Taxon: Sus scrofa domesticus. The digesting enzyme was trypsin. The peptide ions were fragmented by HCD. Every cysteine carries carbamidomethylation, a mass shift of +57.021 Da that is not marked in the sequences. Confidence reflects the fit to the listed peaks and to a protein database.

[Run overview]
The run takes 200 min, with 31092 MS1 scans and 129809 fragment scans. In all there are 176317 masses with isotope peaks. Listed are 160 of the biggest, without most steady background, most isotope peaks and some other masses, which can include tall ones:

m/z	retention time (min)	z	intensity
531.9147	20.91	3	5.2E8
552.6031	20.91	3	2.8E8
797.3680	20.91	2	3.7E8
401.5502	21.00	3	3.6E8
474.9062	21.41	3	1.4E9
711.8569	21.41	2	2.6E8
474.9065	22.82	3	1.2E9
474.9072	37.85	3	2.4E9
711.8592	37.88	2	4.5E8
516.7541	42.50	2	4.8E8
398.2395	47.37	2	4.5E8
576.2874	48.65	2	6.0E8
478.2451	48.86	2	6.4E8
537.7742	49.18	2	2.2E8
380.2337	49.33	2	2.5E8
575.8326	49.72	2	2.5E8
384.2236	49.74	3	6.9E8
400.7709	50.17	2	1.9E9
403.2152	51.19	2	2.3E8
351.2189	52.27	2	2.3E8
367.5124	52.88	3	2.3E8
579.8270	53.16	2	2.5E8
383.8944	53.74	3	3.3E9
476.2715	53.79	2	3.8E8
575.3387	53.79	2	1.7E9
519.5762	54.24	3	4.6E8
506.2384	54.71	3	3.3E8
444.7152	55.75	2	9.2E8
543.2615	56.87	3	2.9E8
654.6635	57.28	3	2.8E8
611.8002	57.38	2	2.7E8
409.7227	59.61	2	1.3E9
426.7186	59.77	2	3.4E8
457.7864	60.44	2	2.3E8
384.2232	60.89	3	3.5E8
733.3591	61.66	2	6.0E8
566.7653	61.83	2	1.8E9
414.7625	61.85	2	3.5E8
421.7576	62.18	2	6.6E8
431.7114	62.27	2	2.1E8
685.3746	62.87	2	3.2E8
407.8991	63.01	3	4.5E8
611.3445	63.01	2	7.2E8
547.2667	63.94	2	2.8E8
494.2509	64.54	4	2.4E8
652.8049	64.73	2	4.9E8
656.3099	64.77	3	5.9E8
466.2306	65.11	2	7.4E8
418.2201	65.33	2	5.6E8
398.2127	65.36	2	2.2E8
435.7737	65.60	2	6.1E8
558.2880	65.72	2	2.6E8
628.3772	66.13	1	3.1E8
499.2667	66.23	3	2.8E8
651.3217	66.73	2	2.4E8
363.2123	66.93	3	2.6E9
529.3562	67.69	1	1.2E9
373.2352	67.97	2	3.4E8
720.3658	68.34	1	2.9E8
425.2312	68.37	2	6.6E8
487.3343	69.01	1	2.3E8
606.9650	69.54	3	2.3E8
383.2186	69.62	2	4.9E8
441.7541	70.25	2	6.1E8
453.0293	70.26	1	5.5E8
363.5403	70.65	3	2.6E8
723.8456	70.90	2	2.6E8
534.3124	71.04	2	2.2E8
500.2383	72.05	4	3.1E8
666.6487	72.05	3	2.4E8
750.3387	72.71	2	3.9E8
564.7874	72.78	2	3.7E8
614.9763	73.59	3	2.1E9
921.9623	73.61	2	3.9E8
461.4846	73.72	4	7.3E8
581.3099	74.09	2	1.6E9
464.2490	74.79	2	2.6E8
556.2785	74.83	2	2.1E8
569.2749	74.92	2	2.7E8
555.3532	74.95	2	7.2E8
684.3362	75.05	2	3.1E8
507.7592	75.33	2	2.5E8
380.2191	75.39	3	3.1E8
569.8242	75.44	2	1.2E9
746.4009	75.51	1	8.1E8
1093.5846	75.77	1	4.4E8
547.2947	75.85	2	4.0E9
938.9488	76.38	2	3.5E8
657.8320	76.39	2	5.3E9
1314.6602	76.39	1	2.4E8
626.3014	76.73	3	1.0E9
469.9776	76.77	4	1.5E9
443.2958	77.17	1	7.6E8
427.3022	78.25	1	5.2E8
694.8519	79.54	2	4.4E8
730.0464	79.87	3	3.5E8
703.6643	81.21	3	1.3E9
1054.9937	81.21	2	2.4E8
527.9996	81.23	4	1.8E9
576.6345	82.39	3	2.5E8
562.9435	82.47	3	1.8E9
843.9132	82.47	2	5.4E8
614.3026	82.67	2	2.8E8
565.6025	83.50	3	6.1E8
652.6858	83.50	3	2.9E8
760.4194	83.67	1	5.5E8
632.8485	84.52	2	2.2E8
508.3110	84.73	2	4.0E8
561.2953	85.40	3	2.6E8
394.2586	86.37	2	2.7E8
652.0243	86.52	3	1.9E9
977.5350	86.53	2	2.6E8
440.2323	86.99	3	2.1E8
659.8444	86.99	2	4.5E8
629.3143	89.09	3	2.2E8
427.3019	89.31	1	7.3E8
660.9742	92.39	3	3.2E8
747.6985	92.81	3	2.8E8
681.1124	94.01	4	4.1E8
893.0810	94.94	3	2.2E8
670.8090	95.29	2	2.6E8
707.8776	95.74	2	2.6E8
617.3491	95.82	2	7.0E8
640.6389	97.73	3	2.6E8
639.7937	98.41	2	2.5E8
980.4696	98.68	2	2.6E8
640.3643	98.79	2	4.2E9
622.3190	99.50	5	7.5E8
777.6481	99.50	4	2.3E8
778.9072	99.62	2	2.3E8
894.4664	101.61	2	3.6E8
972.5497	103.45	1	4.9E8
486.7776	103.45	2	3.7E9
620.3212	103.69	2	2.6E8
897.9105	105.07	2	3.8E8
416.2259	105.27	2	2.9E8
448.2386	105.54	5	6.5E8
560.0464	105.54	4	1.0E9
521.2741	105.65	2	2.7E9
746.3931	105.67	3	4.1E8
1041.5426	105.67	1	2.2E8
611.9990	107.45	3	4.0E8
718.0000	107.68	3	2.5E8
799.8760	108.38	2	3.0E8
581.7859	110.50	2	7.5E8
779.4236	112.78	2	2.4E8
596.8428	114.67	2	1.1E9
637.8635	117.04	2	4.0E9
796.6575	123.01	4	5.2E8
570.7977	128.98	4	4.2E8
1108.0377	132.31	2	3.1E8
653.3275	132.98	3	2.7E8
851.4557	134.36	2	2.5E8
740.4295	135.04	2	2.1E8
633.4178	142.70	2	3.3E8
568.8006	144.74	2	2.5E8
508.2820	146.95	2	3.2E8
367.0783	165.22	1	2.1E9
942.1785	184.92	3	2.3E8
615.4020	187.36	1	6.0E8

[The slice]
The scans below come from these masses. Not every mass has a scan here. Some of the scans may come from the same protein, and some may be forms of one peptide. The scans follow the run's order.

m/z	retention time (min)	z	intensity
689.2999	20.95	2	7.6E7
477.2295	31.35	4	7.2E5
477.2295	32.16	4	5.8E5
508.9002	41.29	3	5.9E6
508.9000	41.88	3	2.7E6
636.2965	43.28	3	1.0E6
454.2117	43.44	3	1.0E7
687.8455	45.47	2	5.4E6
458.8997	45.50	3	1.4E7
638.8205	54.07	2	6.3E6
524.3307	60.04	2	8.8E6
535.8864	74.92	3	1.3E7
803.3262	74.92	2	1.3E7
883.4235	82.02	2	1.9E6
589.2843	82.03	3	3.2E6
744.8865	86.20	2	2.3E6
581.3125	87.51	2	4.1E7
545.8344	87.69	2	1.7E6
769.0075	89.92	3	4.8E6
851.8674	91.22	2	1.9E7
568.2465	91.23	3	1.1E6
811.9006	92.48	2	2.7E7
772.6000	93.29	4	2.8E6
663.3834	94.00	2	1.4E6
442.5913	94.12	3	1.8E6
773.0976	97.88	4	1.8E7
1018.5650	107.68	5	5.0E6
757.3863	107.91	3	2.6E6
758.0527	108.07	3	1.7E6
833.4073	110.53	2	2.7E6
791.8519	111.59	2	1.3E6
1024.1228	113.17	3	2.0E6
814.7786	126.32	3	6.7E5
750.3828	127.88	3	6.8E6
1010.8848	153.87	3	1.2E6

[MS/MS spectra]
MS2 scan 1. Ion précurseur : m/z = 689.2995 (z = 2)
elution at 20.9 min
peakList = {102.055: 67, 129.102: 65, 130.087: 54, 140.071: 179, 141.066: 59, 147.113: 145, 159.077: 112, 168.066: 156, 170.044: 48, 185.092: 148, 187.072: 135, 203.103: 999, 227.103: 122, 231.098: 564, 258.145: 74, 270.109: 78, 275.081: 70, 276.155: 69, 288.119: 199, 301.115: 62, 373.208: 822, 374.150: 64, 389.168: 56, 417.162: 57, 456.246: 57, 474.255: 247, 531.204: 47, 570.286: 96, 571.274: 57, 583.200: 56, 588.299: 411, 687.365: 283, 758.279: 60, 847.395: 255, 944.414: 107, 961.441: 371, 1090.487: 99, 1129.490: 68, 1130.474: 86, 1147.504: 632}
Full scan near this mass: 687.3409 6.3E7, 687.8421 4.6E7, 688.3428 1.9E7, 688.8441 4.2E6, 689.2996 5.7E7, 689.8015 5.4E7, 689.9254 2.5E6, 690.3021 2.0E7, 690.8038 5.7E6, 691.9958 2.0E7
Annotation:
| m/z | ion |
|---|---|
| 147.113 | y1 |
| 276.155 | y2 |
| 373.208 | y3 |
| 474.255 | y4 |
| 588.299 | y5 |
| 687.365 | y6 |
| 847.395 | y7 |
| 961.441 | y8 |
| 1090.487 | y9 |
| 1147.504 | y10 |
| 231.098 | b2 |
| 288.119 | b3 |
| 417.162 | b4 |
| 531.204 | b5 |
| 129.102 | y1-H2O |
| 130.087 | y1-NH3 |
| 258.145 | y2-H2O |
| 456.246 | y4-H2O |
| 570.286 | y5-H2O |
| 571.274 | y5-NH3 |
| 944.414 | y8-NH3 |
| 1129.490 | y10-H2O |
| 1130.474 | y10-NH3 |
| 270.109 | b3-H2O |
| 203.103 | a2 |
| 389.168 | a4 |
| 159.077 | internal EG-CO |
| 187.072 | internal EG |
| 227.103 | internal PE |
| 275.081 | internal NC |
| 301.115 | internal GEN |
| 374.150 | internal NCV |
| 102.055 | immonium E |
First choice: TEGENCVNTPEK
ID confidence: 0.99
From: Serotransferrin (TF, P09571)

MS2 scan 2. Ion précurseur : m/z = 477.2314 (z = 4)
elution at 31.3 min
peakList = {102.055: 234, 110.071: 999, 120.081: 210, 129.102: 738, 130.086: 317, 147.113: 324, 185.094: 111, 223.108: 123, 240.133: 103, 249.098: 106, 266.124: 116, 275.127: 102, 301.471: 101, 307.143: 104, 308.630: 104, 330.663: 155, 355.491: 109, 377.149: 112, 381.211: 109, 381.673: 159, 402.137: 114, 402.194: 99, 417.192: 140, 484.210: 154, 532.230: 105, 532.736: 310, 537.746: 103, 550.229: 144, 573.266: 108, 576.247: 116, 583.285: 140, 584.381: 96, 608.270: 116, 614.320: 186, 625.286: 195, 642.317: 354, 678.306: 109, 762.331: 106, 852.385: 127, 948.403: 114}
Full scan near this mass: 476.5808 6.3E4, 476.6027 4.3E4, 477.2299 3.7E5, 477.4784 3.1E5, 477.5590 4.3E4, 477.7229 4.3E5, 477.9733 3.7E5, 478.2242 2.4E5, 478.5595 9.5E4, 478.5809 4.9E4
Annotation:
| m/z | ion |
|---|---|
| 147.113 | y1 |
| 307.143 | y2 |
| 550.229 | y4 |
| 852.385 | y7 |
| 484.210 | y8++ |
| 532.736 | y9++ |
| 355.491 | y9+++ |
| 576.247 | y10++ |
| 642.317 | b5 |
| 129.102 | y1-H2O |
| 130.086 | y1-NH3 |
| 330.663 | y5-H2O++ |
| 625.286 | b5-NH3 |
| 614.320 | a5 |
| 102.055 | immonium E |
First choice: NLREEISPDSSKNECK
ID confidence: 0.99
From: Serotransferrin (TF, P09571)

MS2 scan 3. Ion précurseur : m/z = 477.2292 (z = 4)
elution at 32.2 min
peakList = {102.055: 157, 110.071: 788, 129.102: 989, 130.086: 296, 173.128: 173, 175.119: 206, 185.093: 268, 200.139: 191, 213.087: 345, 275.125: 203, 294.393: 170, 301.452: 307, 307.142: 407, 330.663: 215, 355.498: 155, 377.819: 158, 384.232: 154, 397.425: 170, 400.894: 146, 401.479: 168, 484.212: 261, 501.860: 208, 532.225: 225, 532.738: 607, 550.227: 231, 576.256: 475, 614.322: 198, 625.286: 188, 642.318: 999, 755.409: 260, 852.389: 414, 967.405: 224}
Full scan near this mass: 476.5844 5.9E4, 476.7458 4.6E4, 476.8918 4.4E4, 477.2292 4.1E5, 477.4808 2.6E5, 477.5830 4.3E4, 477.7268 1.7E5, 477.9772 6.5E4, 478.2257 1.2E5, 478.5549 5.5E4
The same precursor as scan 2. Shared peaks include that scan's b5, y2, y4, y7, y8++, y9++, y9+++ and y10++.
Annotation:
| m/z | ion |
|---|---|
| 307.142 | y2 |
| 550.227 | y4 |
| 852.389 | y7 |
| 967.405 | y8 |
| 484.212 | y8++ |
| 532.738 | y9++ |
| 355.498 | y9+++ |
| 576.256 | y10++ |
| 384.232 | b3 |
| 642.318 | b5 |
| 755.409 | b6 |
| 129.102 | y1-H2O |
| 130.086 | y1-NH3 |
| 532.225 | y4-H2O |
| 330.663 | y5-H2O++ |
| 625.286 | b5-NH3 |
| 200.139 | a2 |
| 614.322 | a5 |
| 185.093 | internal SP |
| 213.087 | internal PD |
| 102.055 | immonium E |
First choice: NLREEISPDSSKNECK
ID confidence: 0.99
From: Serotransferrin (TF, P09571)

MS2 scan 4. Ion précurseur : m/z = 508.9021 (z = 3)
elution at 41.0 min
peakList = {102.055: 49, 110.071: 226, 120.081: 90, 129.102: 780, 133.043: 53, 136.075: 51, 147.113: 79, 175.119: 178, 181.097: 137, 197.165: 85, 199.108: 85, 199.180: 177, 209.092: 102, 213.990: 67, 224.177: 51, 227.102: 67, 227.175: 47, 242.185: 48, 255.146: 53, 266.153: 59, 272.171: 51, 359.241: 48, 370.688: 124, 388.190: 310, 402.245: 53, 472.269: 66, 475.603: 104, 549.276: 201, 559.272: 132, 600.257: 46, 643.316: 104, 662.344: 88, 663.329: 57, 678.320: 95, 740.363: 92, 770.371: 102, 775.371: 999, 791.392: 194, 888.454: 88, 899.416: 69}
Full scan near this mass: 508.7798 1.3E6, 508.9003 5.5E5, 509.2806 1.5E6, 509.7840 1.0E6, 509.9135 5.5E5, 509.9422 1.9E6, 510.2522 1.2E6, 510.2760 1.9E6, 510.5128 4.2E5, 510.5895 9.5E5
Annotation:
| m/z | ion |
|---|---|
| 175.119 | y1 |
| 359.241 | y3 |
| 770.371 | y6 |
| 899.416 | y7 |
| 600.257 | y10++ |
| 227.102 | b2 |
| 209.092 | b2-H2O |
| 102.055 | a1 |
| 199.108 | a2 |
| 110.071 | immonium H |
| 133.043 | immonium C(cam) |
First choice: EPVDNAENCHLAR
ID confidence: 0.99
From: Serotransferrin (TF, P09571)

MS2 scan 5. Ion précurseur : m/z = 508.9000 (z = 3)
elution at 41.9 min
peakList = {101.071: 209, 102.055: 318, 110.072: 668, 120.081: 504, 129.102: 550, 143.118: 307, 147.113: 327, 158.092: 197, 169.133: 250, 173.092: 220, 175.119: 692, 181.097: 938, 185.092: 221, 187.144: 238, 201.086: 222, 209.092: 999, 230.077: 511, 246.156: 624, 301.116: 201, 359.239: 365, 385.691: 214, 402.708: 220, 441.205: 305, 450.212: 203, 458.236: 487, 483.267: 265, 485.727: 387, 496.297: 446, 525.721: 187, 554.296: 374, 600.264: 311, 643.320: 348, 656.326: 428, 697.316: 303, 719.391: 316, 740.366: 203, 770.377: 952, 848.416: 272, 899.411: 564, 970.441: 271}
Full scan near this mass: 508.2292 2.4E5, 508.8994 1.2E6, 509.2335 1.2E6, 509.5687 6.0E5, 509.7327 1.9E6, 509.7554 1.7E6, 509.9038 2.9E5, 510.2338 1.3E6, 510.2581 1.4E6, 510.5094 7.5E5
The same precursor as scan 4. Shared peaks include scan 4's y1, y3, y6, y7 and y10++.
Annotation:
| m/z | ion |
|---|---|
| 175.119 | y1 |
| 246.156 | y2 |
| 359.239 | y3 |
| 496.297 | y4 |
| 656.326 | y5 |
| 770.377 | y6 |
| 385.691 | y6++ |
| 899.411 | y7 |
| 450.212 | y7++ |
| 970.441 | y8 |
| 485.727 | y8++ |
| 600.264 | y10++ |
| 441.205 | b4 |
| 158.092 | y1-NH3 |
| 209.092 | b2-H2O |
| 102.055 | a1 |
| 173.092 | internal AE-CO |
| 201.086 | internal AE |
| 230.077 | internal DN |
| 301.116 | internal DNA |
| 110.072 | immonium H |
First choice: EPVDNAENCHLAR
ID confidence: 0.99
From: Serotransferrin (TF, P09571)

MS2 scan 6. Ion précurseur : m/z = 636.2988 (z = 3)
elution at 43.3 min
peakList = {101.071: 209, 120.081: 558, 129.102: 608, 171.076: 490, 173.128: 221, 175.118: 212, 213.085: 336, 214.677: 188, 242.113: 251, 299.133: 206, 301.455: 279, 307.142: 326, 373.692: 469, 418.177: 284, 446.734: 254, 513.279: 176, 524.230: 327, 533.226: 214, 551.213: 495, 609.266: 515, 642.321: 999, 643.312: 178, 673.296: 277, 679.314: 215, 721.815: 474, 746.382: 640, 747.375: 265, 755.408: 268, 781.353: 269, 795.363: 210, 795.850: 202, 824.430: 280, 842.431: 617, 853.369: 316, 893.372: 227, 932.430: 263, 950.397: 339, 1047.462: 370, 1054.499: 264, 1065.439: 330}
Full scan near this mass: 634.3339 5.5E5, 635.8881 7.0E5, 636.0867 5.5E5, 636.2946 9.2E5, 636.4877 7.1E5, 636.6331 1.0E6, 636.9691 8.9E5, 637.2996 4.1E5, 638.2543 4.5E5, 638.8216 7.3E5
Compared with scan 2, the neutral mass is about 0.98 Da heavier. Recurring here: that scan's b5 and y2. Moved by the same mass, divided by the ion's charge: that scan's y4 to 551.213, y7 to 853.369, y9++ to 533.226.
Annotation:
| m/z | ion |
|---|---|
| 307.142 | y2 |
| 551.213 | y4 |
| 679.314 | y5 |
| 853.369 | y7 |
| 1065.439 | y9 |
| 533.226 | y9++ |
| 513.279 | b4 |
| 642.321 | b5 |
| 755.408 | b6 |
| 842.431 | b7 |
| 1054.499 | b9 |
| 129.102 | y1-H2O |
| 418.177 | y3-H2O |
| 950.397 | y8-H2O |
| 1047.462 | y9-H2O |
| 524.230 | y9-H2O++ |
| 824.430 | b7-H2O |
| 213.085 | internal PD |
First choice: NLREEISPDSSKN[+0.9840]ECK
ID confidence: 0.98
From: Serotransferrin (TF, P09571)

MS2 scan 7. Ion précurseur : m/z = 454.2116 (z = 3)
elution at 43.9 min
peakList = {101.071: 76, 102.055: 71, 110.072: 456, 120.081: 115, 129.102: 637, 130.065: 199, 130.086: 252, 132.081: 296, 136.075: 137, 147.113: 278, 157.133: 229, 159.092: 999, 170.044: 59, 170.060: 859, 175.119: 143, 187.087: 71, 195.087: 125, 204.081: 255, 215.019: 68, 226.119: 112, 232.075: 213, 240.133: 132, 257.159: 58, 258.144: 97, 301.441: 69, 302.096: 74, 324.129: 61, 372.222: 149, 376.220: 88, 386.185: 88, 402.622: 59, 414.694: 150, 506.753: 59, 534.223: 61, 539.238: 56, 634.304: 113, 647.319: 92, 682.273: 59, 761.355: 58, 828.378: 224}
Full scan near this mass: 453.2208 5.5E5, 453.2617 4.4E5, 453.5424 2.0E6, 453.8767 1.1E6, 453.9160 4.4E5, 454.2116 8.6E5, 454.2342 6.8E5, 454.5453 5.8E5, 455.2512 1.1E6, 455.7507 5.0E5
Annotation:
| m/z | ion |
|---|---|
| 147.113 | y1 |
| 376.220 | y3 |
| 634.304 | y5 |
| 386.185 | y6++ |
| 828.378 | y7 |
| 414.694 | y7++ |
| 506.753 | y9++ |
| 129.102 | y1-H2O |
| 130.086 | y1-NH3 |
| 257.159 | y2-H2O |
| 258.144 | y2-NH3 |
| 324.129 | internal GHE |
| 101.071 | immonium Q |
| 102.055 | immonium E |
| 110.072 | immonium H |
| 159.092 | immonium W |
First choice: WCAIGHEETQK picked at isotope +2
ID confidence: 0.99
From: Serotransferrin (TF, P09571)

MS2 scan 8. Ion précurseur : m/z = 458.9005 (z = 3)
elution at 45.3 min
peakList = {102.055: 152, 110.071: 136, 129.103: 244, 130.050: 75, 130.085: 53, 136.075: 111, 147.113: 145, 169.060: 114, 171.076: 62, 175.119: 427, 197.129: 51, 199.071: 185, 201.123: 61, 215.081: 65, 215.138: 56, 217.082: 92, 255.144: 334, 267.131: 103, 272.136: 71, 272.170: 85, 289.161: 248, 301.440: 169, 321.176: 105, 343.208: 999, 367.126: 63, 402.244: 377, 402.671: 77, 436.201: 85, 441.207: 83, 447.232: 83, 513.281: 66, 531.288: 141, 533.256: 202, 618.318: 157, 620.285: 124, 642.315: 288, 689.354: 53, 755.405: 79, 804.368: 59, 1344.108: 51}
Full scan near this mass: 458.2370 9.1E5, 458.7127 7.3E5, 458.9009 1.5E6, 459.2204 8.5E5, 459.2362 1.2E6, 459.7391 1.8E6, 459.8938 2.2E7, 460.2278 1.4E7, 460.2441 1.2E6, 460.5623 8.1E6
Compared with scan 3, the neutral mass is about 531.21 Da lighter. The peaks in common include that scan's b5 and b6. Moved by the same mass, divided by the ion's charge: scan 3's y7 to 321.176 (y3 here), y8 to 436.201 (y4 here), y9++ to 267.131 (y5++ here).
Annotation:
| m/z | ion |
|---|---|
| 147.113 | y1 |
| 321.176 | y3 |
| 436.201 | y4 |
| 533.256 | y5 |
| 267.131 | y5++ |
| 620.285 | y6 |
| 513.281 | b4 |
| 642.315 | b5 |
| 755.405 | b6 |
| 129.103 | y1-H2O |
| 130.085 | y1-NH3 |
| 102.055 | immonium E |
First choice: NLREEISPDSSK
ID confidence: 0.99
From: Serotransferrin (TF, P09571)

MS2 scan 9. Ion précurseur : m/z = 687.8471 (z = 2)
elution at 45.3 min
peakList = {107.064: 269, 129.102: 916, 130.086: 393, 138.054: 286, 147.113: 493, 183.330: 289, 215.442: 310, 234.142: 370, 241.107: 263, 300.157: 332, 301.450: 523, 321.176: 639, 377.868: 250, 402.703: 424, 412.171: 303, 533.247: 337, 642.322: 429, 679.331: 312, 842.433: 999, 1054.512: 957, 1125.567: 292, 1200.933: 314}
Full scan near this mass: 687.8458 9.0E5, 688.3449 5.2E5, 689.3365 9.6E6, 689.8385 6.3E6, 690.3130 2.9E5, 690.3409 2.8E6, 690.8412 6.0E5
Same neutral mass as scan 8, at another charge and at about the same time. Shared peaks include that scan's b5, y1, y3 and y5.
Annotation:
| m/z | ion |
|---|---|
| 147.113 | y1 |
| 234.142 | y2 |
| 321.176 | y3 |
| 533.247 | y5 |
| 642.322 | b5 |
| 842.433 | b7 |
| 1054.512 | b9 |
| 129.102 | y1-H2O |
| 130.086 | y1-NH3 |
| 679.331 | prec-NH3++ |
First choice: NLREEISPDSSK
ID confidence: 0.90
From: Serotransferrin (TF, P09571)

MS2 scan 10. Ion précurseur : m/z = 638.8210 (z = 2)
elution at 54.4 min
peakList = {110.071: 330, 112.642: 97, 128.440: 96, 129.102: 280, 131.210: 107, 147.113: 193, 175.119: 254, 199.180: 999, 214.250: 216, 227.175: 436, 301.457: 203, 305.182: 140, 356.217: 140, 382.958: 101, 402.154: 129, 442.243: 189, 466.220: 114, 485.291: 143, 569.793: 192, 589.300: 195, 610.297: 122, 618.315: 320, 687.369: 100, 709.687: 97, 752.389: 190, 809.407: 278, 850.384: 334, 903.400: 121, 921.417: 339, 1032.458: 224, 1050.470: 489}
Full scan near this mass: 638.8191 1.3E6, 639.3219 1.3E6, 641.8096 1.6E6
Annotation:
| m/z | ion |
|---|---|
| 147.113 | y1 |
| 305.182 | y3 |
| 442.243 | y4 |
| 589.300 | y5 |
| 850.384 | y7 |
| 921.417 | y8 |
| 1050.470 | y9 |
| 227.175 | b2 |
| 356.217 | b3 |
| 129.102 | y1-H2O |
| 903.400 | y8-H2O |
| 1032.458 | y9-H2O |
| 199.180 | a2 |
| 110.071 | immonium H |
First choice: LLEACTFHSAK
ID confidence: 0.99
From: Serotransferrin (TF, P09571)

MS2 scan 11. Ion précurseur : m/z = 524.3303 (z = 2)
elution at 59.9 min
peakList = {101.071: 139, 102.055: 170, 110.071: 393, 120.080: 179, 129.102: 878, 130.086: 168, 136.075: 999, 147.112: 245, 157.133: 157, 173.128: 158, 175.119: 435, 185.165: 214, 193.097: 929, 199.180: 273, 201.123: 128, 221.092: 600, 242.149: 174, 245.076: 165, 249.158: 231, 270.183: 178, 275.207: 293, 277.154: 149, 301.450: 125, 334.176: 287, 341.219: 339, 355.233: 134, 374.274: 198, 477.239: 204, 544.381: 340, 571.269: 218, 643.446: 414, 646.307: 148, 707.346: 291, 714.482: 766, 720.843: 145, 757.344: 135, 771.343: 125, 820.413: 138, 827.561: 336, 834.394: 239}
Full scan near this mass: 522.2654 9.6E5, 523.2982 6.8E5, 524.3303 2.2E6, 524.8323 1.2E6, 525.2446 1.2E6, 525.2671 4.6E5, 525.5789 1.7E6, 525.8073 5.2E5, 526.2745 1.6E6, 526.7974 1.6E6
Annotation:
| m/z | ion |
|---|---|
| 147.112 | y1 |
| 275.207 | y2 |
| 374.274 | y3 |
| 544.381 | y5 |
| 643.446 | y6 |
| 714.482 | y7 |
| 827.561 | y8 |
| 221.092 | b2 |
| 334.176 | b3 |
| 129.102 | y1-H2O |
| 130.086 | y1-NH3 |
| 193.097 | a2 |
| 242.149 | internal AVA |
| 249.158 | internal YL-CO |
| 270.183 | internal VAV |
| 277.154 | internal YL |
| 341.219 | internal AVAV |
| 355.233 | internal LAVA |
| 136.075 | immonium Y |
First choice: GYLAVAVVKK
ID confidence: 0.99
From: Serotransferrin (TF, P09571)

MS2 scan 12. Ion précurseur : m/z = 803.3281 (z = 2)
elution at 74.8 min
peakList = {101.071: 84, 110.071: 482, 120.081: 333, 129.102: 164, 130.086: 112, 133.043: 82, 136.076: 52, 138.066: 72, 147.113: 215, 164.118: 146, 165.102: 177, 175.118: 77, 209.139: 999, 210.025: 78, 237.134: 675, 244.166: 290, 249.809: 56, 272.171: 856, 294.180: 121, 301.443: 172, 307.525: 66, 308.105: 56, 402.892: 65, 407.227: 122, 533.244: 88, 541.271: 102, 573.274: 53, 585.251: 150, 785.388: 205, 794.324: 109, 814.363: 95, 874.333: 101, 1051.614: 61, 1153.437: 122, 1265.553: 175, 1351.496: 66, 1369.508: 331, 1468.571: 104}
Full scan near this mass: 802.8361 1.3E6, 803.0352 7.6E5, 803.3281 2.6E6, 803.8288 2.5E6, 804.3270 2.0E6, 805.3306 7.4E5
Annotation:
| m/z | ion |
|---|---|
| 147.113 | y1 |
| 294.180 | y2 |
| 585.251 | y4 |
| 1153.437 | y9 |
| 1369.508 | y11 |
| 1468.571 | y12 |
| 237.134 | b2 |
| 874.333 | b8 |
| 129.102 | y1-H2O |
| 130.086 | y1-NH3 |
| 1351.496 | y11-H2O |
| 209.139 | a2 |
| 794.324 | prec-H2O++ |
| 308.105 | internal FC |
| 110.071 | immonium H |
| 120.081 | immonium F |
| 133.043 | immonium C(cam) |
First choice: HVTDCSSSFCMFK
ID confidence: 0.99
From: Serotransferrin (TF, P09571)

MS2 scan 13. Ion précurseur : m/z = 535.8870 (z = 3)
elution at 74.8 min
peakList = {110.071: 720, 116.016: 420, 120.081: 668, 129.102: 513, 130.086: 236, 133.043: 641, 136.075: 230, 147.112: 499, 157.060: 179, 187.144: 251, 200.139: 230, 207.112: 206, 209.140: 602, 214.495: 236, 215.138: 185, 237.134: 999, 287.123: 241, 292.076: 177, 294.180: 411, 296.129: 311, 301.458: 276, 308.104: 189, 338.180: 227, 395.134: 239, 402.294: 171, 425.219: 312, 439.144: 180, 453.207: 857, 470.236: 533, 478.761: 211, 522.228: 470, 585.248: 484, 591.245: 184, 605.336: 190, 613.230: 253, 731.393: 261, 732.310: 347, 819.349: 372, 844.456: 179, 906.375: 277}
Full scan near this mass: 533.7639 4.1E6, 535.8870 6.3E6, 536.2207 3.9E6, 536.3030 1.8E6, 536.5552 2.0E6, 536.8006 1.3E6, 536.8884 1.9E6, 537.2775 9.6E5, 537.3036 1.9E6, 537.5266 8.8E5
The same neutral mass as scan 12, at another charge and at about the same time. The peaks in common include that scan's b2, y1, y2 and y4.
Annotation:
| m/z | ion |
|---|---|
| 147.112 | y1 |
| 294.180 | y2 |
| 425.219 | y3 |
| 585.248 | y4 |
| 732.310 | y5 |
| 819.349 | y6 |
| 906.375 | y7 |
| 237.134 | b2 |
| 338.180 | b3 |
| 453.207 | b4 |
| 613.230 | b5 |
| 129.102 | y1-H2O |
| 130.086 | y1-NH3 |
| 209.140 | a2 |
| 292.076 | internal CM |
| 308.104 | internal FC |
| 395.134 | internal SFC |
| 439.144 | internal FCM |
| 110.071 | immonium H |
| 120.081 | immonium F |
| 133.043 | immonium C(cam) |
First choice: HVTDCSSSFCMFK
ID confidence: 0.99
From: Serotransferrin (TF, P09571)

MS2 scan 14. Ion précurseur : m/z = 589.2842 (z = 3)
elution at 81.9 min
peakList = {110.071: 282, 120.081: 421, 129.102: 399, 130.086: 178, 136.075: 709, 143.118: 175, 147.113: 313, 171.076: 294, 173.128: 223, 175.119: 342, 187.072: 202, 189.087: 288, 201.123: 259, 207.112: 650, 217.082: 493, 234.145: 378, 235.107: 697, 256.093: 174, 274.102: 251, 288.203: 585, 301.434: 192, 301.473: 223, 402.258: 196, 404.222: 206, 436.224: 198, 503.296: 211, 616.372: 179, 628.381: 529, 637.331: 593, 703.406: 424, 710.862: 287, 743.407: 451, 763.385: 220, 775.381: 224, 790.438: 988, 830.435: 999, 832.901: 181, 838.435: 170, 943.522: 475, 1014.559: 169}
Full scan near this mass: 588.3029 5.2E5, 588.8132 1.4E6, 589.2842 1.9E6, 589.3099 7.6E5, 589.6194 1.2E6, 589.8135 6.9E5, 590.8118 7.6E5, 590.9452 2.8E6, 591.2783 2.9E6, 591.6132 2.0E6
Annotation:
| m/z | ion |
|---|---|
| 147.113 | y1 |
| 234.145 | y2 |
| 436.224 | y4 |
| 637.331 | y12++ |
| 710.862 | y13++ |
| 775.381 | y14++ |
| 832.901 | y15++ |
| 217.082 | b2 |
| 129.102 | y1-H2O |
| 130.086 | y1-NH3 |
| 189.087 | a2 |
| 120.081 | immonium F |
First choice: TDEFPRPGSTLEAMSK
ID confidence: 0.90
From: Sterol O-acyltransferase 2 (ACAT2, A0A0B8RZS7)
Likely also present: ADSLSSLVTQR/2 at m/z 588.82, with y1 175.119, b2 187.072, b3 274.102, y3 404.222, y4 503.296, y6 703.406, y7 790.438

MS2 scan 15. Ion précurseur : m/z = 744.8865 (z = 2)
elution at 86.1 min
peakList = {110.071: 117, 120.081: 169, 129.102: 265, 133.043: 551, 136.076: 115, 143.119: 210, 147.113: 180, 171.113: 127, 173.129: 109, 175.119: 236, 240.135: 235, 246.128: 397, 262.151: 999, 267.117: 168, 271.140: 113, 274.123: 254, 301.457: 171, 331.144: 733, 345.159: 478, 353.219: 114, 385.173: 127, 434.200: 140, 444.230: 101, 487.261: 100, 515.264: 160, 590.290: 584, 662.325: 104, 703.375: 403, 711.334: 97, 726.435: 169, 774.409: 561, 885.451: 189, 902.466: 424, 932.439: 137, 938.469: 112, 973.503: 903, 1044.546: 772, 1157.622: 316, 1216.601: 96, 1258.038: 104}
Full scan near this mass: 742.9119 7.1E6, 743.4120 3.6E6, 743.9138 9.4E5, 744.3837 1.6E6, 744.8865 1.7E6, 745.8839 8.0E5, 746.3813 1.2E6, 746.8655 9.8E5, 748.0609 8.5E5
Annotation:
| m/z | ion |
|---|---|
| 175.119 | y1 |
| 262.151 | y2 |
| 434.200 | y4 |
| 590.290 | y6 |
| 703.375 | y7 |
| 774.409 | y8 |
| 902.466 | y9 |
| 973.503 | y10 |
| 487.261 | y10++ |
| 1044.546 | y11 |
| 1157.622 | y12 |
| 171.113 | b2 |
| 331.144 | b3 |
| 444.230 | b4 |
| 515.264 | b5 |
| 885.451 | y9-NH3 |
| 938.469 | b10-NH3 |
| 143.119 | a2 |
| 246.128 | internal CL-CO |
| 271.140 | internal AAQ |
| 274.123 | internal CL |
| 345.159 | internal CLA |
| 133.043 | immonium C(cam) |
First choice: AVCLAAQAIGVGDSR picked at isotope +1
ID confidence: 0.99
From: Sterol O-acyltransferase 2 (ACAT2, A0A0B8RZS7)

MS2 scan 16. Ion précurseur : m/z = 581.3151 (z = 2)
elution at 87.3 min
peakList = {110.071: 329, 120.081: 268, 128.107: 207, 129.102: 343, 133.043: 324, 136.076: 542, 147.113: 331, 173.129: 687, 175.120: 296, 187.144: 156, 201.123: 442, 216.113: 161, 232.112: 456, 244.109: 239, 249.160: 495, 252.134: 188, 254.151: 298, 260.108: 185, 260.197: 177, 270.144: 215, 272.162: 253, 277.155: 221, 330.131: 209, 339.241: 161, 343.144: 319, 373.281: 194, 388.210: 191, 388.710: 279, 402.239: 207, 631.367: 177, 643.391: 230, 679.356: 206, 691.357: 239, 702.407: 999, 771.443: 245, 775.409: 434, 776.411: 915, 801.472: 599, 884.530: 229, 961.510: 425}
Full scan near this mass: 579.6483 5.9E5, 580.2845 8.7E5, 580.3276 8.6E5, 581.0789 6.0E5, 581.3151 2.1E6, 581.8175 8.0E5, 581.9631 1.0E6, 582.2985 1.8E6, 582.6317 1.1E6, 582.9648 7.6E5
Annotation:
| m/z | ion |
|---|---|
| 147.113 | y1 |
| 260.197 | y2 |
| 373.281 | y3 |
| 631.367 | y5 |
| 702.407 | y6 |
| 801.472 | y7 |
| 961.510 | y8 |
| 201.123 | b2 |
| 129.102 | y1-H2O |
| 343.144 | b3-H2O |
| 173.129 | a2 |
| 330.131 | internal AEE |
| 133.043 | immonium C(cam) |
First choice: VTCVAEELLK
ID confidence: 0.99
From: Serotransferrin (TF, P09571)

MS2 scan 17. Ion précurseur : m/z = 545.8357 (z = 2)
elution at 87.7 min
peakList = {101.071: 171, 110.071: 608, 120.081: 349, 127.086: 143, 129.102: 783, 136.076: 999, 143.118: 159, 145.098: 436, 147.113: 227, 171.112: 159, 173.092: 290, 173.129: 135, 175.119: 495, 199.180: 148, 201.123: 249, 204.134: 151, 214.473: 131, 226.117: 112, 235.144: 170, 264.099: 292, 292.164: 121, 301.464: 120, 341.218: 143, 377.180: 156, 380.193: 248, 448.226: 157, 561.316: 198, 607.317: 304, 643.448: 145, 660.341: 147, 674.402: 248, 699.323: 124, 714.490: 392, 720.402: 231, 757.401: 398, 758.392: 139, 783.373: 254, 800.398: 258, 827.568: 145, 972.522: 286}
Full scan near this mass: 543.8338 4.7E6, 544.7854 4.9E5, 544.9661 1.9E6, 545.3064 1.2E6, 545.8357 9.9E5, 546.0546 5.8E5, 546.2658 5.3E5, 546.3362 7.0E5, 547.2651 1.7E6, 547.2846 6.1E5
Annotation:
| m/z | ion |
|---|---|
| 147.113 | y1 |
| 643.448 | y6 |
| 714.490 | y7 |
| 827.568 | y8 |
| 264.099 | b2 |
| 377.180 | b3 |
| 448.226 | b4 |
| 129.102 | y1-H2O |
| 341.218 | internal AVAV |
| 136.076 | immonium Y |
First choice: [+43.0058]-GYLAVAVVKK
ID confidence: 0.35
From: Serotransferrin (TF, P09571), if the peptide is right

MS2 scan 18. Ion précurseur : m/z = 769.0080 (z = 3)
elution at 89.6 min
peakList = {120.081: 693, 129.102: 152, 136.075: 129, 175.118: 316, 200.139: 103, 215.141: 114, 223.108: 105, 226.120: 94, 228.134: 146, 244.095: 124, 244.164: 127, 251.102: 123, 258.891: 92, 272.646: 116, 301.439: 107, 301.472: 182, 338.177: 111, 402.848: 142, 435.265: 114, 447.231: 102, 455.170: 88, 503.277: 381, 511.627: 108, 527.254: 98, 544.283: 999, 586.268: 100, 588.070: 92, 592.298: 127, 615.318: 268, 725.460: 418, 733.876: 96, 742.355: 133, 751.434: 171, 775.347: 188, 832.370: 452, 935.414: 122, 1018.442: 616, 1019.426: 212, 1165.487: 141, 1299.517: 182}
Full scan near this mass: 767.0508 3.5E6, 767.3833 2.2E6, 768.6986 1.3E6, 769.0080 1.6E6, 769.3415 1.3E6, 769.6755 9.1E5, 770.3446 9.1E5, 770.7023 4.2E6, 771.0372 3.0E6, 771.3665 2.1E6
Annotation:
| m/z | ion |
|---|---|
| 175.118 | y1 |
| 447.231 | y4 |
| 544.283 | y5 |
| 272.646 | y5++ |
| 615.318 | y6 |
| 775.347 | y7 |
| 832.370 | y8 |
| 1018.442 | y10 |
| 1165.487 | y11 |
| 228.134 | b2 |
| 527.254 | y5-NH3 |
| 586.268 | b5-NH3 |
| 200.139 | a2 |
| 226.120 | internal APG |
| 244.095 | internal DQ |
| 120.081 | immonium F |
First choice: INSCKFDQFFGEGCAPGSQR
ID confidence: 0.90
From: Serotransferrin (TF, P09571)

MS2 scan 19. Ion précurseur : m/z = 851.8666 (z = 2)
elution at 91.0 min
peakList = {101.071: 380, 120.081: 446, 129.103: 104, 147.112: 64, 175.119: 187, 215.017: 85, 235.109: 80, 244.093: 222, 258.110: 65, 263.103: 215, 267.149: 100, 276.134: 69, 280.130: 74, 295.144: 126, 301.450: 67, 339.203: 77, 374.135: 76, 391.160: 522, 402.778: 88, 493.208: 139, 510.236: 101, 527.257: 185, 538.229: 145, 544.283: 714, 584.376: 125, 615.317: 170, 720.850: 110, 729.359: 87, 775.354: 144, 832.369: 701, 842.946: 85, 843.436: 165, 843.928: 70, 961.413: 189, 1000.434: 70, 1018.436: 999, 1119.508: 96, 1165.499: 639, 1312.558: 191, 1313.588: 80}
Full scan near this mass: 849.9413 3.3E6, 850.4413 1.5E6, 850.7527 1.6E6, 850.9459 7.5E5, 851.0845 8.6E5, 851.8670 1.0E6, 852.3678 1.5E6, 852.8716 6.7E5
Compared with scan 18, the neutral mass is about 602.28 Da lighter. Recurring here: that scan's y1, y5, y6, y7, y8, y10 and y11.
Annotation:
| m/z | ion |
|---|---|
| 175.119 | y1 |
| 544.283 | y5 |
| 615.317 | y6 |
| 775.354 | y7 |
| 832.369 | y8 |
| 961.413 | y9 |
| 1018.436 | y10 |
| 1165.499 | y11 |
| 1312.558 | y12 |
| 263.103 | b2 |
| 391.160 | b3 |
| 538.229 | b4 |
| 527.257 | y5-NH3 |
| 1000.434 | y10-H2O |
| 374.135 | b3-NH3 |
| 235.109 | a2 |
| 510.236 | a4 |
| 244.093 | internal DQ |
| 267.149 | internal FF-CO |
| 276.134 | internal QF |
| 295.144 | internal FF |
| 101.071 | immonium Q |
| 120.081 | immonium F |
First choice: FDQFFGEGCAPGSQR
ID confidence: 0.99
From: Serotransferrin (TF, P09571)

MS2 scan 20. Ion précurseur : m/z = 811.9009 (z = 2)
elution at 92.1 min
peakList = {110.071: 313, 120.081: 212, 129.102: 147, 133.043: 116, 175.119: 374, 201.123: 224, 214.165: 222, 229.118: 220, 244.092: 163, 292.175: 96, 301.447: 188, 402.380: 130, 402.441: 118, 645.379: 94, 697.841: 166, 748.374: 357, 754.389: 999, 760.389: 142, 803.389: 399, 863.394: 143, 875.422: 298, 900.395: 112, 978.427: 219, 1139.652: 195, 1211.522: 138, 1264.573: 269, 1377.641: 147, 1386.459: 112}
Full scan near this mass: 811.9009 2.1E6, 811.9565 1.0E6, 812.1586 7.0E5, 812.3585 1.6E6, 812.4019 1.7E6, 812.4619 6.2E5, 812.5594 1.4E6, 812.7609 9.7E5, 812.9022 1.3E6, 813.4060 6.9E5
Annotation:
| m/z | ion |
|---|---|
| 175.119 | y1 |
| 748.374 | y6 |
| 863.394 | y7 |
| 978.427 | y8 |
| 697.841 | y11++ |
| 754.389 | y12++ |
| 229.118 | b2 |
| 645.379 | b5 |
| 760.389 | b6 |
| 875.422 | b7 |
| 1264.573 | b10 |
| 1377.641 | b11 |
| 201.123 | a2 |
| 803.389 | prec-NH3++ |
| 120.081 | immonium F |
| 133.043 | immonium C(cam) |
First choice: DLLFRDDTQCLAR
ID confidence: 0.99
From: Serotransferrin (TF, P09571)

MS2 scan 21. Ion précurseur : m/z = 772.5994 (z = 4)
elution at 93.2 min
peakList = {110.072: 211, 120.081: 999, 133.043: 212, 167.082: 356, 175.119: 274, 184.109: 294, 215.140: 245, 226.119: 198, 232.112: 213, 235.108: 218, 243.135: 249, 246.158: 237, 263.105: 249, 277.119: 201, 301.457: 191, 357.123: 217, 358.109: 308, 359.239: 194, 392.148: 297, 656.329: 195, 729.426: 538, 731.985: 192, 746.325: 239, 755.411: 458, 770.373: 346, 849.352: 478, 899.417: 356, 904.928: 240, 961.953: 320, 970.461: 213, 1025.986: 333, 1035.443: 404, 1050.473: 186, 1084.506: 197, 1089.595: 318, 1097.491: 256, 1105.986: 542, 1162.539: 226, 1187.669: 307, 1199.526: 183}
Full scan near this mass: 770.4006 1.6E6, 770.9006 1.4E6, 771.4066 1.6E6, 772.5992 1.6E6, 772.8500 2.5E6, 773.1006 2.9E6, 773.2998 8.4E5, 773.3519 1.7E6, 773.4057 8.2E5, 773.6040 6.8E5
Relative to scan 4, this peptide measures about 1562.68 Da heavier. The peaks in common include that scan's y1, y3, y6 and y7.
Annotation:
| m/z | ion |
|---|---|
| 175.119 | y1 |
| 246.158 | y2 |
| 359.239 | y3 |
| 656.329 | y5 |
| 770.373 | y6 |
| 899.417 | y7 |
| 970.461 | y8 |
| 1084.506 | y9 |
| 1199.526 | y10 |
| 904.928 | y16++ |
| 961.953 | y17++ |
| 1025.986 | y18++ |
| 1105.986 | y19++ |
| 1162.539 | y20++ |
| 1097.491 | y19-NH3++ |
| 357.123 | b3-H2O |
| 358.109 | b3-NH3 |
| 746.325 | b6-H2O |
| 1050.473 | b18-H2O++ |
| 232.112 | a2 |
| 215.140 | internal EL-CO |
| 235.108 | internal DF-CO |
| 243.135 | internal EL |
| 263.105 | internal DF |
| 277.119 | internal FE |
| 392.148 | internal DFE |
| 110.072 | immonium H |
| 120.081 | immonium F |
| 133.043 | immonium C(cam) |
First choice: QMDFELLCQNGAREPVDNAENCHLAR
ID confidence: 0.99
From: Serotransferrin (TF, P09571)

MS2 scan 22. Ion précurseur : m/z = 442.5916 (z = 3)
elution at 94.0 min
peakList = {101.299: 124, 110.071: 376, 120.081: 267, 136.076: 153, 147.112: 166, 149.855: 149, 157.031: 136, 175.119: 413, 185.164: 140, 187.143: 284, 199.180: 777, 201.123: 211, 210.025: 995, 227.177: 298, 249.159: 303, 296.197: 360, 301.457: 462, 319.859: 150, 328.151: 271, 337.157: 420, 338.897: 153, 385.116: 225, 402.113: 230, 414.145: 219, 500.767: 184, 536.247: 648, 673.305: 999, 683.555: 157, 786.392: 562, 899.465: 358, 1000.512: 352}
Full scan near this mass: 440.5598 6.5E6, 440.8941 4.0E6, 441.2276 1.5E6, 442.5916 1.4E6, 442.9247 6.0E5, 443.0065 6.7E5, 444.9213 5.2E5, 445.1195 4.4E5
Annotation:
| m/z | ion |
|---|---|
| 175.119 | y1 |
| 536.247 | y4 |
| 673.305 | y5 |
| 337.157 | y5++ |
| 786.392 | y6 |
| 899.465 | y7 |
| 1000.512 | y8 |
| 500.767 | y8++ |
| 227.177 | b2 |
| 328.151 | y5-H2O++ |
| 199.180 | a2 |
| 201.123 | internal VT |
| 110.071 | immonium H |
First choice: ILVTLLHTMER
ID confidence: 0.99
From: Sterol O-acyltransferase 2 (ACAT2, A0A0B8RZS7)

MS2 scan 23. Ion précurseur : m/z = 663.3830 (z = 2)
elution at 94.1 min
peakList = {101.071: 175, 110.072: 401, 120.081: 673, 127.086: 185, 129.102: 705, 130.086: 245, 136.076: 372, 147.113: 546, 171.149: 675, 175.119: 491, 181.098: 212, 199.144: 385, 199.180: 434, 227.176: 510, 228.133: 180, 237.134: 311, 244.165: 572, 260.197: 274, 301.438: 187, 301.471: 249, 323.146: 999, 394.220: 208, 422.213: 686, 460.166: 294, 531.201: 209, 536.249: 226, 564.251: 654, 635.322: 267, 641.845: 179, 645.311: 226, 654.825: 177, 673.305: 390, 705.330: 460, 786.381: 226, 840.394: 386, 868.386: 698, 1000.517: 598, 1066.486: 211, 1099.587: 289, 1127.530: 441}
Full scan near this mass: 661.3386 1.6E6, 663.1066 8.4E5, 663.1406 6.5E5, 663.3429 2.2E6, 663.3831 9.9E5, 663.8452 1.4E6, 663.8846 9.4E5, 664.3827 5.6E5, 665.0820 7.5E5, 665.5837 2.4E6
Same neutral mass as scan 22, at another charge and at about the same time. Shared peaks include scan 22's b2, y1, y4, y5, y6 and y8.
Annotation:
| m/z | ion |
|---|---|
| 175.119 | y1 |
| 536.249 | y4 |
| 673.305 | y5 |
| 786.381 | y6 |
| 1000.517 | y8 |
| 1099.587 | y9 |
| 227.176 | b2 |
| 199.180 | a2 |
| 110.072 | immonium H |
First choice: ILVTLLHTMER
ID confidence: 0.99
From: Sterol O-acyltransferase 2 (ACAT2, A0A0B8RZS7)

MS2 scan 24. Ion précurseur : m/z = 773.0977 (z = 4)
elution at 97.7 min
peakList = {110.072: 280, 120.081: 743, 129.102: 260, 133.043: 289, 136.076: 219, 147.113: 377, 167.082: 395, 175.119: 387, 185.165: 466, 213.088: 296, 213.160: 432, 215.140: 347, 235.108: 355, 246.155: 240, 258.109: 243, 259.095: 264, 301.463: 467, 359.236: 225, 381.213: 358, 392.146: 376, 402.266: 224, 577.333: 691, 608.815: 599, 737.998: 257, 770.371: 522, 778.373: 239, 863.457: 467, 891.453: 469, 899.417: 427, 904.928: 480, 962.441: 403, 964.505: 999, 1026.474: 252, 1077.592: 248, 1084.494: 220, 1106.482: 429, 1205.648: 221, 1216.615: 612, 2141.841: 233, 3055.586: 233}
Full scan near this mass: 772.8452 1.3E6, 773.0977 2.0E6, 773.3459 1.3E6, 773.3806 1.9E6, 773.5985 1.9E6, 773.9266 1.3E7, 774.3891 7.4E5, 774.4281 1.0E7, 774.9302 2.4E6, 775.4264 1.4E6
Annotation:
| m/z | ion |
|---|---|
| 175.119 | y1 |
| 246.155 | y2 |
| 359.236 | y3 |
| 770.371 | y6 |
| 899.417 | y7 |
| 1084.494 | y9 |
| 904.928 | y16++ |
| 962.441 | y17++ |
| 1026.474 | y18++ |
| 1106.482 | y19++ |
| 737.998 | y19+++ |
| 392.146 | internal DFE |
| 110.072 | immonium H |
| 120.081 | immonium F |
| 133.043 | immonium C(cam) |
First choice: QMDFELLCQN[+0.9840]GAREPVDNAENCHLAR picked at isotope +1
ID confidence: 0.90
From: Serotransferrin (TF, P09571)

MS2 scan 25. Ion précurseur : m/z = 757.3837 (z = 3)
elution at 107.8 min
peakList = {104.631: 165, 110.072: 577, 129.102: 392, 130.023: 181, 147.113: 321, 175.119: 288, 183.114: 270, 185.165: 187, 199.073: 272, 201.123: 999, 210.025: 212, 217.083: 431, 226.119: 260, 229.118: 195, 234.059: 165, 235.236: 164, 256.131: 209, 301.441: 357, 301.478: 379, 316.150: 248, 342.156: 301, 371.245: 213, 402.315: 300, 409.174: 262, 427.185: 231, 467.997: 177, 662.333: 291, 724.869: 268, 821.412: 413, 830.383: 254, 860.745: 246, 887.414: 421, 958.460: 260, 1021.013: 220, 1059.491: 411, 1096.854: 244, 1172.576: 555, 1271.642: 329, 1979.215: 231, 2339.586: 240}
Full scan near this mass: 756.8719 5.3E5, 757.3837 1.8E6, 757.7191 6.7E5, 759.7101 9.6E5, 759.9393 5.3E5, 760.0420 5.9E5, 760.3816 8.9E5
Annotation:
| m/z | ion |
|---|---|
| 175.119 | y1 |
| 371.245 | y3 |
| 830.383 | y7 |
| 887.414 | y8 |
| 958.460 | y9 |
| 1059.491 | y10 |
| 1172.576 | y11 |
| 1271.642 | y12 |
| 1021.013 | y19++ |
| 229.118 | b2 |
| 316.150 | b3 |
| 724.869 | y14-NH3++ |
| 427.185 | b4-H2O |
| 201.123 | a2 |
| 199.073 | internal SE-H2O |
| 217.083 | internal SE |
| 342.156 | internal FGH |
| 110.072 | immonium H |
First choice: EVSEVIFGHVLTAGCGQNPVR picked at isotope +1
ID confidence: 0.99
From: Sterol O-acyltransferase 2 (ACAT2, A0A0B8RZS7)

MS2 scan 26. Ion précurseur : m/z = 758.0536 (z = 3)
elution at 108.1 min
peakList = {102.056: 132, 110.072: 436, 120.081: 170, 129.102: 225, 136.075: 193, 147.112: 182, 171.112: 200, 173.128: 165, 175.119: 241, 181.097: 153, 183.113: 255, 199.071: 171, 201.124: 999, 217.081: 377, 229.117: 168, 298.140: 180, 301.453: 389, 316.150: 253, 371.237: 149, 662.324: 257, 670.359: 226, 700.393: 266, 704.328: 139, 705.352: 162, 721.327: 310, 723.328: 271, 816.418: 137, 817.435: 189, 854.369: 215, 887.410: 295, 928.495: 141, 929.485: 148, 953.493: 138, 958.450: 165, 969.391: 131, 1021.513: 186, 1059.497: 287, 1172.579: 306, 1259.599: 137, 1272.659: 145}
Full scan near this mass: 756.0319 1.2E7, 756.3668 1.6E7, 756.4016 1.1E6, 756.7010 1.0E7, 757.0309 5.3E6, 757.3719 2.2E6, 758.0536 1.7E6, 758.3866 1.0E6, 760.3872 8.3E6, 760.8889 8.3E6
Annotation:
| m/z | ion |
|---|---|
| 175.119 | y1 |
| 371.237 | y3 |
| 670.359 | y6 |
| 887.410 | y8 |
| 958.450 | y9 |
| 1059.497 | y10 |
| 1172.579 | y11 |
| 229.117 | b2 |
| 316.150 | b3 |
| 298.140 | b3-H2O |
| 102.056 | a1 |
| 201.124 | a2 |
| 199.071 | internal SE-H2O |
| 217.081 | internal SE |
| 110.072 | immonium H |
| 120.081 | immonium F |
First choice: EVSEVIFGHVLTAGCGQNPVR picked at isotope +3
ID confidence: 0.90
From: Sterol O-acyltransferase 2 (ACAT2, A0A0B8RZS7)

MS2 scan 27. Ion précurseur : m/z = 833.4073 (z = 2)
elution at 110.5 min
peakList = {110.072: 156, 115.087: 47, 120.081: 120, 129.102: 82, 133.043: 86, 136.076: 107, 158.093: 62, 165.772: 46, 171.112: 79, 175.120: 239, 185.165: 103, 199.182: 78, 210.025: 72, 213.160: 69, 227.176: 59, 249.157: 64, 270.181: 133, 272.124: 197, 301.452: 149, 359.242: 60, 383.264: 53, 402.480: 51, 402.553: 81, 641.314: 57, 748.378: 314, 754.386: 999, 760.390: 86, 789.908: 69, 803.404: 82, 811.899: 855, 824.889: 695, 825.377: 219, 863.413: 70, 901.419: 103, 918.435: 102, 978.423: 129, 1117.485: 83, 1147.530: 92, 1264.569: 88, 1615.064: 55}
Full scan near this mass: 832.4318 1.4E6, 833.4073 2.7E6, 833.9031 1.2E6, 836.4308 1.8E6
Relative to scan 20, the neutral mass is about 43.01 Da heavier. The peaks in common include that scan's y1, y6, y7, y8 and y12++. Moved by the same mass: scan 20's b2 to 272.124, b6 to 803.404, b7 to 918.435.
Annotation:
| m/z | ion |
|---|---|
| 175.120 | y1 |
| 359.242 | y3 |
| 748.378 | y6 |
| 863.413 | y7 |
| 978.423 | y8 |
| 641.314 | y10++ |
| 754.386 | y12++ |
| 272.124 | b2 |
| 803.404 | b6 |
| 918.435 | b7 |
| 1147.530 | b9 |
| 158.093 | y1-NH3 |
| 1117.485 | y9-NH3 |
| 1264.569 | y10-NH3 |
| 901.419 | b7-NH3 |
| 824.889 | prec-NH3++ |
| 199.182 | internal LL-CO |
| 227.176 | internal LL |
| 120.081 | immonium F |
| 133.043 | immonium C(cam) |
First choice: [+43.0058]-DLLFRDDTQCLAR
ID confidence: 0.80
From: Serotransferrin (TF, P09571), if the peptide is right

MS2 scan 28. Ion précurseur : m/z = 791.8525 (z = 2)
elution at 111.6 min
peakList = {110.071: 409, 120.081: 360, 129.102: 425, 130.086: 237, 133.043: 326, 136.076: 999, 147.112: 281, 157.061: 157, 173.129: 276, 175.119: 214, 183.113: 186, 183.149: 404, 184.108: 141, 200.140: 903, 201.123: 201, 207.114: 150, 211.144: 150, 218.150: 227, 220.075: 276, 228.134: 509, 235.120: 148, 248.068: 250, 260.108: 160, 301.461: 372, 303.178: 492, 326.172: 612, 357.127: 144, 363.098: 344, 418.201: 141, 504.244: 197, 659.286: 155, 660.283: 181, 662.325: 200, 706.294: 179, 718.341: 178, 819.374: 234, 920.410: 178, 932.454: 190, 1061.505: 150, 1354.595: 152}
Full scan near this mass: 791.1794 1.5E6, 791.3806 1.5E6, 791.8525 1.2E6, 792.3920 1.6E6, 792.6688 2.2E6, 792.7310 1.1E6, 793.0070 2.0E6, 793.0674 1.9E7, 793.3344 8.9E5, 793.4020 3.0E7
Annotation:
| m/z | ion |
|---|---|
| 175.119 | y1 |
| 303.178 | y3 |
| 418.201 | y4 |
| 706.294 | y6 |
| 819.374 | y7 |
| 932.454 | y8 |
| 1061.505 | y9 |
| 260.108 | b2 |
| 357.127 | b3-H2O |
| 120.081 | immonium F |
| 133.043 | immonium C(cam) |
First choice: QMDFELLCQN[+0.9840]GAR
ID confidence: 0.99
From: Serotransferrin (TF, P09571)

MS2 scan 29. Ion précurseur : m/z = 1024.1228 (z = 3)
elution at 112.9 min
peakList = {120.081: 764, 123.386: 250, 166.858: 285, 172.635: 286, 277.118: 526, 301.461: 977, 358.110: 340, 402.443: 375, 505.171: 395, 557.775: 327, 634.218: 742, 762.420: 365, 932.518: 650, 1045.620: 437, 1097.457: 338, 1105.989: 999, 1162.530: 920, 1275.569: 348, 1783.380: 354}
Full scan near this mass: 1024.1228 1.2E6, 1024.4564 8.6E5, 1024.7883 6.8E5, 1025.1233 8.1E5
Annotation:
| m/z | ion |
|---|---|
| 1105.989 | y19++ |
| 1162.530 | y20++ |
| 358.110 | b3 |
| 505.171 | b4 |
| 634.218 | b5 |
| 277.118 | internal FE |
| 120.081 | immonium F |
First choice: [-17.0265]-QMDFELLCQNGAREPVDNAENCHLAR
ID confidence: 0.60
From: Serotransferrin (TF, P09571), if the peptide is right

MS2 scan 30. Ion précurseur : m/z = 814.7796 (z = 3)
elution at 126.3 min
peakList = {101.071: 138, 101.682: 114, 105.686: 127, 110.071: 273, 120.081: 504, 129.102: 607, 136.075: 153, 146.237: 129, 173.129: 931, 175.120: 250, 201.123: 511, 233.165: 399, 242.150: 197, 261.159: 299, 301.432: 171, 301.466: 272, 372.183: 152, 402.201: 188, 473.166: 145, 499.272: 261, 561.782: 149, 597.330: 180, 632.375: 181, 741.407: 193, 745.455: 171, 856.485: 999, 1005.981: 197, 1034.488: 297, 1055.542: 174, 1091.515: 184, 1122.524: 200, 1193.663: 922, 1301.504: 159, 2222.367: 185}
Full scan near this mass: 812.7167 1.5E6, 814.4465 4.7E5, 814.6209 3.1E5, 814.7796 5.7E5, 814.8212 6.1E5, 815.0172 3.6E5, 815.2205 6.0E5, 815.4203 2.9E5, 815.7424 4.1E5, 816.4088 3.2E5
Annotation:
| m/z | ion |
|---|---|
| 175.120 | y1 |
| 632.375 | y6 |
| 745.455 | y7 |
| 499.272 | y9++ |
| 1193.663 | y11 |
| 597.330 | y11++ |
| 201.123 | b2 |
| 1055.542 | y21-NH3++ |
| 173.129 | a2 |
| 242.150 | internal GAL |
| 110.071 | immonium H |
| 120.081 | immonium F |
First choice: TVIGSFNGALSTVPVHDLGSTVIR picked at isotope +2
ID confidence: 0.85
Alternatives: TVIGSFN[+0.9840]GALSTVPVHDLGSTVIR picked at isotope +1 (confidence 0.05)
Either deamidation, or the instrument picked a heavier isotope.
From: Sterol O-acyltransferase 2 (ACAT2, A0A0B8RZS7)

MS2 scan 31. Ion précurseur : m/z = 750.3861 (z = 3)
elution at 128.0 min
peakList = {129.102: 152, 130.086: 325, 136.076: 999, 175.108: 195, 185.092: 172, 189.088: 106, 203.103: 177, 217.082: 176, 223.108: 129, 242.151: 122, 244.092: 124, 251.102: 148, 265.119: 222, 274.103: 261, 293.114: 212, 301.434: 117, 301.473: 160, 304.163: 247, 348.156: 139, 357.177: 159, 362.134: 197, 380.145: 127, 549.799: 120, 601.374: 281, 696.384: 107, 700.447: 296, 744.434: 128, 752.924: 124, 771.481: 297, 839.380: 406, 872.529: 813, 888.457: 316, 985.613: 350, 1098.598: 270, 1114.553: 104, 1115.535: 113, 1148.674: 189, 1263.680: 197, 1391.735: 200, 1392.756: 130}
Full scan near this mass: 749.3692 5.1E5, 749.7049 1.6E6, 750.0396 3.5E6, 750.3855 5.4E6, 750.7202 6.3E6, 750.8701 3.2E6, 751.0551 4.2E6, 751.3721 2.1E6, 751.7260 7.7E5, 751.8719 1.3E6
Annotation:
| m/z | ion |
|---|---|
| 601.374 | y5 |
| 700.447 | y6 |
| 771.481 | y7 |
| 872.529 | y8 |
| 985.613 | y9 |
| 1148.674 | y10 |
| 696.384 | y13++ |
| 752.924 | y14++ |
| 203.103 | b2 |
| 129.102 | y1-H2O |
| 130.086 | y1-NH3 |
| 185.092 | b2-H2O |
| 348.156 | b3-H2O |
| 175.108 | a2 |
| 189.088 | internal ES-CO |
| 217.082 | internal ES |
| 223.108 | internal SY-CO |
| 242.151 | internal LGA |
| 244.092 | internal GAD |
| 251.102 | internal SY |
| 265.119 | internal TY |
| 293.114 | internal YE |
| 357.177 | internal LGAD |
| 362.134 | internal YES-H2O |
| 380.145 | internal YES |
| 136.076 | immonium Y |
First choice: TTYESYLGADYITAVANLRK
ID confidence: 0.90
From: Serotransferrin (TF, P09571)

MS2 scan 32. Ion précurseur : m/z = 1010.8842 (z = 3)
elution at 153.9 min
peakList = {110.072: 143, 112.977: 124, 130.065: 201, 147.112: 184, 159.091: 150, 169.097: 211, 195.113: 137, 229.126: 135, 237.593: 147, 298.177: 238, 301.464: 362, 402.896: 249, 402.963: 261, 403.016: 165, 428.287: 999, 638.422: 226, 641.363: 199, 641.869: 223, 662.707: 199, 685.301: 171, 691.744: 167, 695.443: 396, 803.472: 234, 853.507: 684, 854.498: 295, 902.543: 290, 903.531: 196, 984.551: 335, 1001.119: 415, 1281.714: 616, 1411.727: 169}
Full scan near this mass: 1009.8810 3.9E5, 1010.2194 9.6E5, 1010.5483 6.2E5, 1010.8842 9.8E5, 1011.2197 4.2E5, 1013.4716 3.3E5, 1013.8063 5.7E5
Annotation:
| m/z | ion |
|---|---|
| 147.112 | y1 |
| 428.287 | y4 |
| 638.422 | y6 |
| 695.443 | y7 |
| 853.507 | y9 |
| 984.551 | y10 |
| 1281.714 | y13 |
| 641.363 | y13++ |
| 803.472 | b8 |
| 902.543 | b9 |
| 169.097 | internal PA |
| 298.177 | internal PSI |
| 110.072 | immonium H |
| 159.091 | immonium W |
| 641.869 | y13++ isotope |
First choice: GLTPLAHIVSWSQAGVEPSIMGTGPIPAIK picked at isotope +3
ID confidence: 0.90
From: Sterol O-acyltransferase 2 (ACAT2, A0A0B8RZS7)

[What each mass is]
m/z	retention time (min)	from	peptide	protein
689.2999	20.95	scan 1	TEGENCVNTPEK	TF
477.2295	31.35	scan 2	NLREEISPDSSKNECK	TF
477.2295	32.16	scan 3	NLREEISPDSSKNECK	TF
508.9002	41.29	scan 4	EPVDNAENCHLAR	TF
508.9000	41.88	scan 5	EPVDNAENCHLAR	TF
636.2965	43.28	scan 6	NLREEISPDSSKN[+0.9840]ECK	TF
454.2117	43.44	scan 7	WCAIGHEETQK picked at isotope +2	TF
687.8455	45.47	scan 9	NLREEISPDSSK	TF
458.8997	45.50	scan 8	NLREEISPDSSK	TF
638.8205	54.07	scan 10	LLEACTFHSAK	TF
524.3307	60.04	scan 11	GYLAVAVVKK	TF
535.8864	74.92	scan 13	HVTDCSSSFCMFK	TF
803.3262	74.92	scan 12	HVTDCSSSFCMFK	TF
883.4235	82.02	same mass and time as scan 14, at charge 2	TDEFPRPGSTLEAMSK	ACAT2
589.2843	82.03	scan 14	TDEFPRPGSTLEAMSK	ACAT2
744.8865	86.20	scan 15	AVCLAAQAIGVGDSR picked at isotope +1	ACAT2
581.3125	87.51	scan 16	VTCVAEELLK	TF
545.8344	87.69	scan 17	[+43.0058]-GYLAVAVVKK (only a guess)	TF, if the peptide is right
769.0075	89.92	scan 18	INSCKFDQFFGEGCAPGSQR	TF
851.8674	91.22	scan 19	FDQFFGEGCAPGSQR	TF
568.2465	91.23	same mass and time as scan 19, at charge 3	FDQFFGEGCAPGSQR	TF
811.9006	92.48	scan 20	DLLFRDDTQCLAR	TF
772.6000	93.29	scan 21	QMDFELLCQNGAREPVDNAENCHLAR	TF
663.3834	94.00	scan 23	ILVTLLHTMER	ACAT2
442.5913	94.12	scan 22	ILVTLLHTMER	ACAT2
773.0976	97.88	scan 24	QMDFELLCQN[+0.9840]GAREPVDNAENCHLAR picked at isotope +1	TF
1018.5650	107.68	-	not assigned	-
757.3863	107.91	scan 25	EVSEVIFGHVLTAGCGQNPVR picked at isotope +1	ACAT2
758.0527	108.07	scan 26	EVSEVIFGHVLTAGCGQNPVR picked at isotope +3	ACAT2
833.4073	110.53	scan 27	[+43.0058]-DLLFRDDTQCLAR (uncertain)	TF, if the peptide is right
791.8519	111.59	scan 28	QMDFELLCQN[+0.9840]GAR	TF
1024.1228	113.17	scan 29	[-17.0265]-QMDFELLCQNGAREPVDNAENCHLAR (uncertain)	TF, if the peptide is right
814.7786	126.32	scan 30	TVIGSFNGALSTVPVHDLGSTVIR picked at isotope +2	ACAT2
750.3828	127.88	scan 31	TTYESYLGADYITAVANLRK	TF
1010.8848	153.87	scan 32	GLTPLAHIVSWSQAGVEPSIMGTGPIPAIK picked at isotope +3	ACAT2

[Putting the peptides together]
- Scans 1, 2, 3, 4, 5, 6, 7, 8, 9, 10, 11, 12, 13, 16, 18, 19, 20, 21, 24, 28 and 31: 15 peptides of Serotransferrin (TF, P09571). These scans cover residues 329-344, 348-358, 418-439, 477-496, 565-590, 603-612, 620-632, 637-649, 653-672 and 678-688 of its 696 residues. Scans 17, 27 and 29 may belong here too.
- Scans 14, 15, 22, 23, 25, 26, 30 and 32: 6 peptides of Sterol O-acyltransferase 2 (ACAT2, A0A0B8RZS7). These scans cover residues 16-39, 51-71, 98-112, 218-233, 273-302 and 362-372 of its 397 residues.